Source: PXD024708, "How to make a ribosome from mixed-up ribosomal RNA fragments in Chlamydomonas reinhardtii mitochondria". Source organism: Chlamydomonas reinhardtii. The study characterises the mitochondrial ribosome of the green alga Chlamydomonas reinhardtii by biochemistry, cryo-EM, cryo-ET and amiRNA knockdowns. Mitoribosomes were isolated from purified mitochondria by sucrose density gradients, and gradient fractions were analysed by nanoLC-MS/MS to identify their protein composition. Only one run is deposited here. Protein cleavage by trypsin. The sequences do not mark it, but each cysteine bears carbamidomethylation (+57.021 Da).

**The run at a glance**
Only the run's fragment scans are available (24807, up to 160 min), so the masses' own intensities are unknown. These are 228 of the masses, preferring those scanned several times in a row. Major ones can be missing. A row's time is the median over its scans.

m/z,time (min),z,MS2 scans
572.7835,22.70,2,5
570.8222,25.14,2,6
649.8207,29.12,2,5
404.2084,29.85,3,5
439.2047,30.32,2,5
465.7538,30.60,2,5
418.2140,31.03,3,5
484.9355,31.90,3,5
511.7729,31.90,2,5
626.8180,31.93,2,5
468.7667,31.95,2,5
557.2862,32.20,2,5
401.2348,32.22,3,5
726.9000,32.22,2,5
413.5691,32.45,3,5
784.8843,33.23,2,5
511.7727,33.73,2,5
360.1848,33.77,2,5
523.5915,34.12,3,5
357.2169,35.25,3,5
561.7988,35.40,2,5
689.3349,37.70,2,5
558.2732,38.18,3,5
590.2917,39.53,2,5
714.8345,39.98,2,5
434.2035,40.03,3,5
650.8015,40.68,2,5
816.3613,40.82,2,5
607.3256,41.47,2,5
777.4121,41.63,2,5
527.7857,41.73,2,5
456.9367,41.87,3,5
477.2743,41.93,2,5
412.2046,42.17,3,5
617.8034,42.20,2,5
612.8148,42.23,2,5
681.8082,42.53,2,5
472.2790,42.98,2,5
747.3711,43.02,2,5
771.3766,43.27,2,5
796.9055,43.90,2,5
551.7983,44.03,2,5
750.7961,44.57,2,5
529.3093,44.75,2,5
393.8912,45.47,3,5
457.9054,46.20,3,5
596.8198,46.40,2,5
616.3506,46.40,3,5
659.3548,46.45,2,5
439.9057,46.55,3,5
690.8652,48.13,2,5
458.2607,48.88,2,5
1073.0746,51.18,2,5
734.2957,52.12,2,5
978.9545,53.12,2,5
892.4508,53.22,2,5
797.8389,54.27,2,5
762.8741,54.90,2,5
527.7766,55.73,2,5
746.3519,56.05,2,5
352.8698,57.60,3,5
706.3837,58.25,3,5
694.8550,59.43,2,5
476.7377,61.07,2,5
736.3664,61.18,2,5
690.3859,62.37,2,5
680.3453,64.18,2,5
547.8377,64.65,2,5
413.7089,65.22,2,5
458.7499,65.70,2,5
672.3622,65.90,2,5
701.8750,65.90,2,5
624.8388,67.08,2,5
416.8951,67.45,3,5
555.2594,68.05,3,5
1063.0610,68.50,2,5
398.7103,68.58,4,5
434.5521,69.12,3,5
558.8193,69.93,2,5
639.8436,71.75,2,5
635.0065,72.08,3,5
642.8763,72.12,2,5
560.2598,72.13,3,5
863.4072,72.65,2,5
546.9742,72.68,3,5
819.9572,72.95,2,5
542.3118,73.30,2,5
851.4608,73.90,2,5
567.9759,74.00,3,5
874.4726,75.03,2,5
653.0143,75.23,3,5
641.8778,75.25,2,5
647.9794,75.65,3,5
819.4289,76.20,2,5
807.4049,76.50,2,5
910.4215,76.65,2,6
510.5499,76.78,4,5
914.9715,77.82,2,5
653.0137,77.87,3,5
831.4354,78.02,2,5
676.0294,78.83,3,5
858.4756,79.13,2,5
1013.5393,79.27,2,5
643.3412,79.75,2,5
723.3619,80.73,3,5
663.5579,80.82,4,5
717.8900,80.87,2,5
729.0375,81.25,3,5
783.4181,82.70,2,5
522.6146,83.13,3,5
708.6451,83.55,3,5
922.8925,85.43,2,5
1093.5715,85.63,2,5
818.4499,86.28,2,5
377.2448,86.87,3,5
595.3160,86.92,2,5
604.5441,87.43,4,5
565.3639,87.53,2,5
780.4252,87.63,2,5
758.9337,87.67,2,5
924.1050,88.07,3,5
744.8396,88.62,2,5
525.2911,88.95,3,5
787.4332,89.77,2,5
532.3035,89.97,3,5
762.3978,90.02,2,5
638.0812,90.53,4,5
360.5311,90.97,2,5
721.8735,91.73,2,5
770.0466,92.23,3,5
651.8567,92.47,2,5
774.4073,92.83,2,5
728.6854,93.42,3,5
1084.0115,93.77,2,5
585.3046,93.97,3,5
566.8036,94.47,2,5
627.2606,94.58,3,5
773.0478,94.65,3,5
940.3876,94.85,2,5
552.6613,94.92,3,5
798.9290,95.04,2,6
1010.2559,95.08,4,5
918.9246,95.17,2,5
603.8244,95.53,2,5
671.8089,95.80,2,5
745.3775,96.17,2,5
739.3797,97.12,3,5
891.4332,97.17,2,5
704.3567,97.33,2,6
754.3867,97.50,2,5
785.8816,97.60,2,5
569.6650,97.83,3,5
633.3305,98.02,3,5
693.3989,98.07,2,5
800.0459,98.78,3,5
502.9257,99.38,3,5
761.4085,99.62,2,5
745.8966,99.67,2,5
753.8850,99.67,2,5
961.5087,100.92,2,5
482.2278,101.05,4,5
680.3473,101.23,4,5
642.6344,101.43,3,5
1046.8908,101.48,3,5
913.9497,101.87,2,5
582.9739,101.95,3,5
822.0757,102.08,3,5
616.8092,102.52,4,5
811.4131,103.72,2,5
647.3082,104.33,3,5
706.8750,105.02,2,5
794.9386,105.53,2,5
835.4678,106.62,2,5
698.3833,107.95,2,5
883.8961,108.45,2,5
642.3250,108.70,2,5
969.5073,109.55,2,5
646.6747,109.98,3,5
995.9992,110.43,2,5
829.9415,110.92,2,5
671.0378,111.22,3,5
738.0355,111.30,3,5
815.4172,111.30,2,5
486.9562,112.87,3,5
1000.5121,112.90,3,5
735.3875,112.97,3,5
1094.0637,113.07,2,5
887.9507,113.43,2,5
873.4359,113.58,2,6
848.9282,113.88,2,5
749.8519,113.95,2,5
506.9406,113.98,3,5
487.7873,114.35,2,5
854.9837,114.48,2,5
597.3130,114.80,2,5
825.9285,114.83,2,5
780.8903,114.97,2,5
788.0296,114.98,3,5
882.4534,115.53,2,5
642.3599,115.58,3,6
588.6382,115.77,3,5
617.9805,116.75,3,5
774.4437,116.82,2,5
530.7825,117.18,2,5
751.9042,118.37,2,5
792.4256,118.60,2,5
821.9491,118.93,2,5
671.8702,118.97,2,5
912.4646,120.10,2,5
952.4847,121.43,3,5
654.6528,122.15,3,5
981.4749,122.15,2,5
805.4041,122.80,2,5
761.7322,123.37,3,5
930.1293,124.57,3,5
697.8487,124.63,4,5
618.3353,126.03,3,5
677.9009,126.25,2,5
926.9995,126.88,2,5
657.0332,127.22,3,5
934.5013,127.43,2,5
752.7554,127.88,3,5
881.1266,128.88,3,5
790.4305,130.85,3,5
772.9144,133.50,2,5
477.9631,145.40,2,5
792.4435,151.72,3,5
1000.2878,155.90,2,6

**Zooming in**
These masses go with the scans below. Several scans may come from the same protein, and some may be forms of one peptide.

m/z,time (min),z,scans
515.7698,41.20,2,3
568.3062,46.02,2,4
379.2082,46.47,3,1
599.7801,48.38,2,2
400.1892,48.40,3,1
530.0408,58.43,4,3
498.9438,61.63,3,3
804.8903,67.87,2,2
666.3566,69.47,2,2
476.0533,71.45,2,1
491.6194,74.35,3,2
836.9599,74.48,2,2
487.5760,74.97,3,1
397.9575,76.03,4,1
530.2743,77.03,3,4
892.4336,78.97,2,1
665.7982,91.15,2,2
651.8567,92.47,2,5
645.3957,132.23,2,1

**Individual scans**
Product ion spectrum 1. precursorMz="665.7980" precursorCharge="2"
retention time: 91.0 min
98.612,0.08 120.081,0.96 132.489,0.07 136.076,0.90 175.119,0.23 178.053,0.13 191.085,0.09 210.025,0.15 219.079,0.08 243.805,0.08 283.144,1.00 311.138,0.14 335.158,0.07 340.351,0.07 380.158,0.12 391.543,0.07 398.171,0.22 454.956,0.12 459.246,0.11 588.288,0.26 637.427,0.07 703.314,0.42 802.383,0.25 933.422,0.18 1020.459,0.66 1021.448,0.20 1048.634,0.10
Identified fragments: y1 175.119 | y3 459.246 | y4 588.288 | y5 703.314 | y6 802.383 | y7 933.422 | y8 1020.459 | b2 311.138 | b3 398.171 | b3-18 380.158 | a2 283.144 | internal SM-28 191.085 | internal SM 219.079 | imm(F) 120.081 | imm(Y) 136.076
Potential peptides:
1. FYSMVDEFHR - 99%
From: Mitochondrial NADH:ubiquinone oxidoreductase 19 kDa subunit (CHLRE_09g416150v5, Q6QAY3)

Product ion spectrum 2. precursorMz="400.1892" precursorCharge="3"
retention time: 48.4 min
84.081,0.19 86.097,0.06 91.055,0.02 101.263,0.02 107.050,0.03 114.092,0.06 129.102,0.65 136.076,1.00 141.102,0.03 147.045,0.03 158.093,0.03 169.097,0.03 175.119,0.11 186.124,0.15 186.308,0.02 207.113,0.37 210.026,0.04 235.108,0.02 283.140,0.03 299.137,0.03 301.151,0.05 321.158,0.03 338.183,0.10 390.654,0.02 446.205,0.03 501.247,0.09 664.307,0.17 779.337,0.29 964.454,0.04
Identified fragments: y1 175.119 | y2 338.183 | y3 501.247 | y4 664.307 | y5 779.337 | y7 964.454 | b2 235.108 | y1-17 158.093 | y2-17 321.158 | a2 207.113 | internal GK 186.124 | internal GKD 301.151 | imm(K-17) 84.081 | imm(Y) 136.076
Potential peptides:
1. AYGKDYYYR - 99%
From: Mitochondrial NADH:ubiquinone oxidoreductase 19 kDa subunit (CHLRE_09g416150v5, Q6QAY3)

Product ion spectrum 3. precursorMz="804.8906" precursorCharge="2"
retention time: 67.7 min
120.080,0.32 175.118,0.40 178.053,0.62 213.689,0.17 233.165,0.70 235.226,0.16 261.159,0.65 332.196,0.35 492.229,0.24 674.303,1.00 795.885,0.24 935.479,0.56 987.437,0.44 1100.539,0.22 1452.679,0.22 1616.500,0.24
Identified fragments: y1 175.118 | y6 674.303 | b2 261.159 | b3 332.196 | b4 492.229 | b8 935.479 | y9-17 987.437 | y10-17 1100.539 | a2 233.165 | prec-18(2+) 795.885 | imm(F) 120.080
Potential peptides:
1. LFACISSRPGQCGR - 90%
From: 40S ribosomal protein S8 (CHLRE_06g272800v5, A8HVQ1)

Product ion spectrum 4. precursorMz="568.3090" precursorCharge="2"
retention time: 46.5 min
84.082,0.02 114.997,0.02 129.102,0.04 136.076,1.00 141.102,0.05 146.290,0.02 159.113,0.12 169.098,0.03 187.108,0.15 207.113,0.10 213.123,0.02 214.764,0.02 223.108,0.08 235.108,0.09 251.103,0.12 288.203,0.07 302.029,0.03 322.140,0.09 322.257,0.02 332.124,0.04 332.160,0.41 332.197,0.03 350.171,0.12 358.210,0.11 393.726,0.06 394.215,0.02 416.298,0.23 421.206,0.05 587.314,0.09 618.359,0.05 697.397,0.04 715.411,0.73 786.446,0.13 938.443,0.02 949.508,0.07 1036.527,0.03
Identified fragments: y3 416.298 | y5 618.359 | y6 715.411 | y6(2+) 358.210 | y7 786.446 | y7(2+) 393.726 | y8 949.508 | y9 1036.527 | b2 187.108 | b3 350.171 | b4 421.206 | y1-18 129.102 | y6-18 697.397 | b2-18 169.098 | b3-18 332.160 | a2 159.113 | internal YA-28 207.113 | internal SY-28 223.108 | internal YA 235.108 | internal SY 251.103 | internal SYA 322.140 | imm(K-17) 84.082 | imm(Y) 136.076
Potential peptides:
1. VSYAPSDLRK - 99%
From: Mitochondrial NADH:ubiquinone oxidoreductase 19 kDa subunit (CHLRE_09g416150v5, Q6QAY3)

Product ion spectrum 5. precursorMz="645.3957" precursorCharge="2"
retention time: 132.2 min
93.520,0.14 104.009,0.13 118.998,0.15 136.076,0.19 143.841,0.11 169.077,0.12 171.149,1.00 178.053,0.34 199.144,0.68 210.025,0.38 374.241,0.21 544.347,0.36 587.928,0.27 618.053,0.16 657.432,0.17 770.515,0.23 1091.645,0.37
Identified fragments: y4 374.241 | y6 544.347 | y7 657.432 | y8 770.515 | y11 1091.645 | b2 199.144 | a2 171.149 | imm(Y) 136.076
Potential peptides:
1. VVSAYLLAVLGGK - 90%
From: Uncharacterized protein (CHLRE_02g143050v5, A8J0R4)

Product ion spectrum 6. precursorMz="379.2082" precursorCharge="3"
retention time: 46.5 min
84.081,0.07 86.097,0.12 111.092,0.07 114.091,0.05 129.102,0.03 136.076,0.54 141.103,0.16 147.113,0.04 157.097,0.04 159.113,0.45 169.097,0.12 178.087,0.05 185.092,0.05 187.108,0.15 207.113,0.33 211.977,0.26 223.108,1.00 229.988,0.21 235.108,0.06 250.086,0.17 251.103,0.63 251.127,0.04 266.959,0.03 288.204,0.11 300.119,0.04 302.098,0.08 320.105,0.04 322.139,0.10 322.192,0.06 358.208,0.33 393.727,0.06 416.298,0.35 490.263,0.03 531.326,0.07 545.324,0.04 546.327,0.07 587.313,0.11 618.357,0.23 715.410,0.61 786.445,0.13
The same neutral mass as scan 4, at another charge and at about the same time. Recurring here: scan 4's b2, y3, y5, y6, y6(2+), y7 and y7(2+).
Identified fragments: y1 147.113 | y3 416.298 | y4 531.326 | y5 618.357 | y6 715.410 | y6(2+) 358.208 | y7 786.445 | y7(2+) 393.727 | b2 187.108 | y1-18 129.102 | b2-18 169.097 | a2 159.113 | internal PS-28 157.097 | internal PS 185.092 | internal YA-28 207.113 | internal SY-28 223.108 | internal YA 235.108 | internal SY 251.103 | internal PSD 300.119 | internal SYA 322.139 | imm(K-17) 84.081 | imm(L/I) 86.097 | imm(Y) 136.076
Potential peptides:
1. VSYAPSDLRK - 99%
From: Mitochondrial NADH:ubiquinone oxidoreductase 19 kDa subunit (CHLRE_09g416150v5, Q6QAY3)

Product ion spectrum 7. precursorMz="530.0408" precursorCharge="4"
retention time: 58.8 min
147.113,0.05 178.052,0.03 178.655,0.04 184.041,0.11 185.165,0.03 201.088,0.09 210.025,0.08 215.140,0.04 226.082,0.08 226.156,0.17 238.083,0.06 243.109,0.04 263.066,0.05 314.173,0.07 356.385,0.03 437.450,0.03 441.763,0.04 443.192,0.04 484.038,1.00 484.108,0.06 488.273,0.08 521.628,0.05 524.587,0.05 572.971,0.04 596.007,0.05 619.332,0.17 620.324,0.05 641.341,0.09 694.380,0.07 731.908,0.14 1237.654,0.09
Identified fragments: y1 147.113 | y6 641.341 | y8(2+) 441.763 | y11 1237.654 | y11(2+) 619.332 | y13(2+) 731.908 | y13(3+) 488.273 | b2 243.109 | b4 443.192 | b2-17 226.082 | internal AEI 314.173 | internal PKPEEI 694.380
Potential peptides:
1. NQAEIVPKPEEIKGSNHVK - 90%
From: 40S ribosomal protein S8 (CHLRE_06g272800v5, A8HVQ1)

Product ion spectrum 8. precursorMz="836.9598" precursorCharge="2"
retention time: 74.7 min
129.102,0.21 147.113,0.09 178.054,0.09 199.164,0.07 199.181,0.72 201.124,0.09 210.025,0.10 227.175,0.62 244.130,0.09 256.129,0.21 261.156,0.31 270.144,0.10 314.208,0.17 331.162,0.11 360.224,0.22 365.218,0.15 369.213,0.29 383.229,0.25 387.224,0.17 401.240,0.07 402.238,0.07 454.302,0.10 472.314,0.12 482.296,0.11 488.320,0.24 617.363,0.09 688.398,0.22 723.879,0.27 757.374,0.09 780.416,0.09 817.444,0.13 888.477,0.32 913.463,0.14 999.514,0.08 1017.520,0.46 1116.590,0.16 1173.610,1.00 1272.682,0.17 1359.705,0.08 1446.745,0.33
Identified fragments: y1 147.113 | y2 261.156 | y3 360.224 | y4 488.320 | y5 617.363 | y6 688.398 | y7 817.444 | y8 888.477 | y9 1017.520 | y10 1116.590 | y11 1173.610 | y12 1272.682 | y13 1359.705 | y14 1446.745 | y14(2+) 723.879 | y15(2+) 780.416 | b2 227.175 | b3 314.208 | b4 401.240 | y1-18 129.102 | y2-17 244.130 | y9-18 999.514 | b4-18 383.229 | b5-18 482.296 | a2 199.181 | internal LS 201.124 | internal SSVG 331.162 | internal LSSV 387.224
Potential peptides:
1. ILSSVGVEAEAEKVNK - 99%
From: Uncharacterized protein (CHLRE_02g143050v5, A8J0R4)

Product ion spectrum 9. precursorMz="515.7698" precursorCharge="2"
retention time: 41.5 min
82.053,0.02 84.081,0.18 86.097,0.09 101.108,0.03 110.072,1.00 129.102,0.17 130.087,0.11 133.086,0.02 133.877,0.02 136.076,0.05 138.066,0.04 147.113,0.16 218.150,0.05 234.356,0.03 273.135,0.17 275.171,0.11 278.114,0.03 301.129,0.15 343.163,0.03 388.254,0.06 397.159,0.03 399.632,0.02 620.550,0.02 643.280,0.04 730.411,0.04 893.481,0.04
Identified fragments: y1 147.113 | y2 218.150 | y3 275.171 | y4 388.254 | y7 730.411 | y8 893.481 | b2 301.129 | b5 643.280 | y1-18 129.102 | y1-17 130.087 | b3-18 397.159 | a2 273.135 | internal YN 278.114 | internal NVE 343.163 | imm(K-17) 84.081 | imm(L/I) 86.097 | imm(K) 101.108 | imm(H) 110.072 | imm(Y) 136.076
Potential peptides:
1. HYNVELGAK - 99%
From: 40S ribosomal protein S8 (CHLRE_06g272800v5, A8HVQ1)

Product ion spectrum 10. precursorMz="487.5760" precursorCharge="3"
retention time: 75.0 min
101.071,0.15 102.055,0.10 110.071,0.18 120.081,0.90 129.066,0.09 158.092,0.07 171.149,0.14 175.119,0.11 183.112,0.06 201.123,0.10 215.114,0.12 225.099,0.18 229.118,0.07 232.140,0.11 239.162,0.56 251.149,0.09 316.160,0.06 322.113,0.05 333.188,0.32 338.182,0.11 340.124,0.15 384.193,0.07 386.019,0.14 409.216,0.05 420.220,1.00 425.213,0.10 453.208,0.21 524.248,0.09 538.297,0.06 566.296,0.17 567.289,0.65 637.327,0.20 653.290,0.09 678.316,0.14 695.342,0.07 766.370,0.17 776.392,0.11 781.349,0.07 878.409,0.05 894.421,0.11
Identified fragments: y1 175.119 | y2 232.140 | y3 333.188 | y4 420.220 | y5 567.289 | y6 695.342 | b2 229.118 | b4 453.208 | b5 566.296 | b6 637.327 | b7 766.370 | b8 894.421 | y1-17 158.092 | y2-17 215.114 | y3-17 316.160 | y6-17 678.316 | y8-17 878.409 | a2 201.123 | a4 425.213 | a5 538.297 | internal SH 225.099 | internal HL 251.149 | internal DSH-18 322.113 | internal SHL 338.182 | internal DSH 340.124 | internal SHLA 409.216 | imm(Q) 101.071 | imm(E) 102.055 | imm(H) 110.071 | imm(F) 120.081
Potential peptides:
1. LDSHLAEQFSTGR - 99%
From: 40S ribosomal protein S8 (CHLRE_06g272800v5, A8HVQ1)

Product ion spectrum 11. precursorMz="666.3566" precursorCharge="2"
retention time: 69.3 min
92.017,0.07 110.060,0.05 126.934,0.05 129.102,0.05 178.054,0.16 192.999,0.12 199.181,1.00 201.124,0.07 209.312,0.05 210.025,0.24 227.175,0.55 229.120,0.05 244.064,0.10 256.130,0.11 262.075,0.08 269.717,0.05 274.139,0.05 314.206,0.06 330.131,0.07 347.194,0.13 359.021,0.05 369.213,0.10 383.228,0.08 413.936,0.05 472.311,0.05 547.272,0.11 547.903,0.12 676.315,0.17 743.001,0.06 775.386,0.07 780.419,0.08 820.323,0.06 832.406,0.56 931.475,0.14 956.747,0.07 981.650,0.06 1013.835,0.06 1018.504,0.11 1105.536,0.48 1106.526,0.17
Compared with scan 8, this peptide measures about 341.21 Da lighter. Shared peaks include scan 8's b2 and b3. Moved by the same mass: scan 8's y6 to 347.194 (y3 here), y8 to 547.272 (y5 here), y9 to 676.315 (y6 here), y10 to 775.386 (y7 here), y11 to 832.406 (y8 here).
Identified fragments: y3 347.194 | y5 547.272 | y6 676.315 | y7 775.386 | y8 832.406 | y9 931.475 | y10 1018.504 | y11 1105.536 | b2 227.175 | b3 314.206 | y1-18 129.102 | b4-18 383.228 | a2 199.181 | internal LS 201.124 | internal VE 229.120 | internal SSV-18 256.130 | internal SSV 274.139 | internal EAE 330.131
Potential peptides:
1. ILSSVGVEAEAEK - 99%
From: Uncharacterized protein (CHLRE_02g143050v5, A8J0R4)

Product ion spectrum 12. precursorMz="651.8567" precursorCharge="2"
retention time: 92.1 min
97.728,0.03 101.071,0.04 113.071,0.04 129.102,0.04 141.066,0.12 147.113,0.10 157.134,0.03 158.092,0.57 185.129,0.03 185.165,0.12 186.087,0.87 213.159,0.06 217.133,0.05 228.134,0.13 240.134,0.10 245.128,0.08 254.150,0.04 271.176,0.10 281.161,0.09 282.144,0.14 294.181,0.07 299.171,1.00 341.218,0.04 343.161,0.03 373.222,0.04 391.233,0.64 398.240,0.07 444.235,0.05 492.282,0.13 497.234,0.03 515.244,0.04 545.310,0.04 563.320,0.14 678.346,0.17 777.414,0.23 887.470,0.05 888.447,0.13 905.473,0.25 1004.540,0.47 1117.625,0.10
Identified fragments: y1 147.113 | y2 294.181 | y3 391.233 | y4 492.282 | y5 563.320 | y6 678.346 | y7 777.414 | y8 905.473 | y9 1004.540 | y10 1117.625 | b2 186.087 | b3 299.171 | b4 398.240 | y1-18 129.102 | y3-18 373.222 | y5-18 545.310 | y8-18 887.470 | y8-17 888.447 | y8-18(2+) 444.235 | b3-18 281.161 | b3-17 282.144 | a2 158.092 | a3 271.176 | internal AI-28 157.134 | internal AI 185.129 | internal IV-28 185.165 | internal IV 213.159 | internal PF-28 217.133 | internal VQ 228.134 | internal PF 245.128 | internal IVQ 341.218 | internal QVD 343.161 | imm(Q) 101.071
Potential peptides:
1. NAIVQVDATPFK - 99%
From: 40S ribosomal protein S8 (CHLRE_06g272800v5, A8HVQ1)

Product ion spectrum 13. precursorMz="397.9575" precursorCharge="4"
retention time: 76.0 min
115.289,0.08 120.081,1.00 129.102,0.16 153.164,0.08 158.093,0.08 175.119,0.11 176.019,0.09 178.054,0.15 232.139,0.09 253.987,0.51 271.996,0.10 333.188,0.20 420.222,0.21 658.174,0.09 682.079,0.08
Relative to scan 10, the neutral mass is about 128.09 Da heavier. Shared peaks include scan 10's y1, y2, y3 and y4.
Identified fragments: y1 175.119 | y2 232.139 | y3 333.188 | y4 420.222 | y1-17 158.093 | imm(F) 120.081
Potential peptides:
1. KLDSHLAEQFSTGR - 90%
From: 40S ribosomal protein S8 (CHLRE_06g272800v5, A8HVQ1)

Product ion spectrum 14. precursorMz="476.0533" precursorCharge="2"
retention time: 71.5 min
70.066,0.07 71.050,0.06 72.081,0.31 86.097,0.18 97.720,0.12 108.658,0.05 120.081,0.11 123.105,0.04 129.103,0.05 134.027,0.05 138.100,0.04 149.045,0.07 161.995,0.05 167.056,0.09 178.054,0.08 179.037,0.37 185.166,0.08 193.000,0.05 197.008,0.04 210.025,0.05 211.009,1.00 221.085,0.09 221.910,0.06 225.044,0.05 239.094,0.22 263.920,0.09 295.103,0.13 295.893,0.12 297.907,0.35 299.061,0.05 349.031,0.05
Identified fragments: -
Potential peptides: unidentified

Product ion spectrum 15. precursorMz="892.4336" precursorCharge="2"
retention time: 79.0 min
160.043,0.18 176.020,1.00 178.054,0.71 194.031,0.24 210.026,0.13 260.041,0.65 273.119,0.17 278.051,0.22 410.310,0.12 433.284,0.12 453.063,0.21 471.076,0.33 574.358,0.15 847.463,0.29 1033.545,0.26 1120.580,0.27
Identified fragments: y5 574.358 | y8 847.463 | y9 1033.545 | y10 1120.580
Potential peptides:
1. LDTGNYSWGSEAVTRK - 90%
From: 40S ribosomal protein S8 (CHLRE_06g272800v5, A8HVQ1)

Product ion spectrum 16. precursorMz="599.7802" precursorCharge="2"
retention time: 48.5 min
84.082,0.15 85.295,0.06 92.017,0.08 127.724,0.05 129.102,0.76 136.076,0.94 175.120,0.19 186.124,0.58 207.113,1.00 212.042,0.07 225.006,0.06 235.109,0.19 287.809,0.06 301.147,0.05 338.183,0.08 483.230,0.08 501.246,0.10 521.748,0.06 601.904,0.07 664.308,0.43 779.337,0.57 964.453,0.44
Same neutral mass as scan 2, in a different charge state and at about the same time. The peaks in common include scan 2's b2, y1, y2, y3, y4, y5 and y7.
Identified fragments: y1 175.120 | y2 338.183 | y3 501.246 | y4 664.308 | y5 779.337 | y7 964.453 | b2 235.109 | a2 207.113 | internal GK 186.124 | imm(K-17) 84.082 | imm(Y) 136.076
Potential peptides:
1. AYGKDYYYR - 99%
From: Mitochondrial NADH:ubiquinone oxidoreductase 19 kDa subunit (CHLRE_09g416150v5, Q6QAY3)

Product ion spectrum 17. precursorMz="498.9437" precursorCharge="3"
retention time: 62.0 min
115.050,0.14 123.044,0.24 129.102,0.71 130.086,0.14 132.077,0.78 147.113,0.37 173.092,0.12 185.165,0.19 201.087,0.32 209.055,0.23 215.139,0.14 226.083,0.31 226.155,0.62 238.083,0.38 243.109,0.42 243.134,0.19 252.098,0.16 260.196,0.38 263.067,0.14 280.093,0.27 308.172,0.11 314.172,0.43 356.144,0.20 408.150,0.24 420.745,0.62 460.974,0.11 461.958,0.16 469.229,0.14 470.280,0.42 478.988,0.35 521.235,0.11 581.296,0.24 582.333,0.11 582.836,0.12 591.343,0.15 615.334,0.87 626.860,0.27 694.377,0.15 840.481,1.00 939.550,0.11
Relative to scan 7, this peptide measures about 622.32 Da lighter. Shared peaks include that scan's b2 and y1. Moved by the same mass, divided by the ion's charge: scan 7's y11 to 615.334 (y5 here), y11(2+) to 308.172 (y5(2+) here), y13(2+) to 420.745 (y7(2+) here).
Identified fragments: y1 147.113 | y2 260.196 | y5 615.334 | y5(2+) 308.172 | y7 840.481 | y7(2+) 420.745 | y8 939.550 | y8(2+) 470.280 | y10(2+) 591.343 | y11(2+) 626.860 | b2 243.109 | y1-18 129.102 | y1-17 130.086 | y10-18(2+) 582.333 | b2-17 226.083 | internal AE-28 173.092 | internal AE 201.087 | internal EI-28 215.139 | internal PK 226.155 | internal EI 243.134 | internal AEI 314.172 | internal PEE 356.144 | internal PEEI 469.229 | internal PKPEE 581.296 | internal PKPEEI 694.377 | y10-18(2+) 13C 582.836
Potential peptides:
1. NQAEIVPKPEEIK - 99%
From: 40S ribosomal protein S8 (CHLRE_06g272800v5, A8HVQ1)

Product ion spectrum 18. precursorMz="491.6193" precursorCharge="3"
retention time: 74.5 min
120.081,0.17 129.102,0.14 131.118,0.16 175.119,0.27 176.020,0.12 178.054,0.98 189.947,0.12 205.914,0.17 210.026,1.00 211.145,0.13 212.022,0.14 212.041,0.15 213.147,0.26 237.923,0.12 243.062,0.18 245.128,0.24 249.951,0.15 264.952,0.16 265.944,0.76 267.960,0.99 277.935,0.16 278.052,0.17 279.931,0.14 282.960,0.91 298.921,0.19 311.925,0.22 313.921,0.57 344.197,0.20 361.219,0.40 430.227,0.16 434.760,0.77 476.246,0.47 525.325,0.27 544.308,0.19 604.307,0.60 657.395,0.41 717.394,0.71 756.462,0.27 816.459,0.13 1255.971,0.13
Identified fragments: y1 175.119 | y3 361.219 | y4 476.246 | y5 604.307 | y6 717.394 | y7 816.459 | b6 544.308 | b7 657.395 | b8 756.462 | y2-17 245.128 | y3-17 344.197 | b2-17 211.145
Potential peptides:
1. KVAASSLVLQDVSR - 99%
From: Mitochondrial NADH:ubiquinone oxidoreductase 19 kDa subunit (CHLRE_09g416150v5, Q6QAY3)

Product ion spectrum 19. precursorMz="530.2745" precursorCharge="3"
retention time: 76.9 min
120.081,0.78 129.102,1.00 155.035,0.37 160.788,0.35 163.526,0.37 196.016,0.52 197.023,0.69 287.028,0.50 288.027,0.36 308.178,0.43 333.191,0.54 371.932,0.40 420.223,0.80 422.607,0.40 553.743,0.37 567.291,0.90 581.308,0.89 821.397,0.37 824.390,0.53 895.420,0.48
Relative to scan 10, the neutral mass is about 128.10 Da heavier. Recurring here: that scan's y3, y4 and y5. Shifted by that mass: that scan's b4 to 581.308 (b5 here).
Identified fragments: y3 333.191 | y4 420.223 | y5 567.291 | y7 824.390 | y8 895.420 | b5 581.308 | imm(F) 120.081
Potential peptides:
1. KLDSHLAEQFSTGR - 90%
From: 40S ribosomal protein S8 (CHLRE_06g272800v5, A8HVQ1)

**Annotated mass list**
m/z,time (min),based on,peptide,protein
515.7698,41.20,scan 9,HYNVELGAK,40S ribosomal protein S8 (A8HVQ1)
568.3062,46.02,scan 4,VSYAPSDLRK,Mitochondrial NADH:ubiquinone oxidoreductase 19 kDa subunit (Q6QAY3)
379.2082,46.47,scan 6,VSYAPSDLRK,Mitochondrial NADH:ubiquinone oxidoreductase 19 kDa subunit (Q6QAY3)
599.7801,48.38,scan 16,AYGKDYYYR,Mitochondrial NADH:ubiquinone oxidoreductase 19 kDa subunit (Q6QAY3)
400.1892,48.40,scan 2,AYGKDYYYR,Mitochondrial NADH:ubiquinone oxidoreductase 19 kDa subunit (Q6QAY3)
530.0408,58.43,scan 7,NQAEIVPKPEEIKGSNHVK,40S ribosomal protein S8 (A8HVQ1)
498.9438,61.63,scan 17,NQAEIVPKPEEIK,40S ribosomal protein S8 (A8HVQ1)
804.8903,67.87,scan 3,LFACISSRPGQCGR,40S ribosomal protein S8 (A8HVQ1)
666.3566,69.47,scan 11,ILSSVGVEAEAEK,Uncharacterized protein (A8J0R4)
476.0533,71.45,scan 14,unassigned,-
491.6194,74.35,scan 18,KVAASSLVLQDVSR,Mitochondrial NADH:ubiquinone oxidoreductase 19 kDa subunit (Q6QAY3)
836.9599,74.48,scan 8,ILSSVGVEAEAEKVNK,Uncharacterized protein (A8J0R4)
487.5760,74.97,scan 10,LDSHLAEQFSTGR,40S ribosomal protein S8 (A8HVQ1)
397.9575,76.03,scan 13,KLDSHLAEQFSTGR,40S ribosomal protein S8 (A8HVQ1)
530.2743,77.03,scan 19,KLDSHLAEQFSTGR,40S ribosomal protein S8 (A8HVQ1)
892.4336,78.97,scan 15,LDTGNYSWGSEAVTRK,40S ribosomal protein S8 (A8HVQ1)
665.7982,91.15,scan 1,FYSMVDEFHR,Mitochondrial NADH:ubiquinone oxidoreductase 19 kDa subunit (Q6QAY3)
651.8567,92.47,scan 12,NAIVQVDATPFK,40S ribosomal protein S8 (A8HVQ1)
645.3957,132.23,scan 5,VVSAYLLAVLGGK,Uncharacterized protein (A8J0R4)

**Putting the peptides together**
- Scans 1, 2, 4, 6, 16 and 18: 4 peptides of Mitochondrial NADH:ubiquinone oxidoreductase 19 kDa subunit (CHLRE_09g416150v5, Q6QAY3). These scans cover residues 75-97, 129-137 and 146-155 of its 207 residues.
- Scans 3, 7, 9, 10, 12, 13, 15, 17 and 19: 8 peptides of 40S ribosomal protein S8 (CHLRE_06g272800v5, A8HVQ1). These scans cover residues 61-76, 100-111, 117-144 and 155-182 of its 208 residues.
- Scans 5, 8 and 11: 3 peptides of Uncharacterized protein (CHLRE_02g143050v5, A8J0R4). These scans cover residues 3-15 and 26-41 of its 109 residues.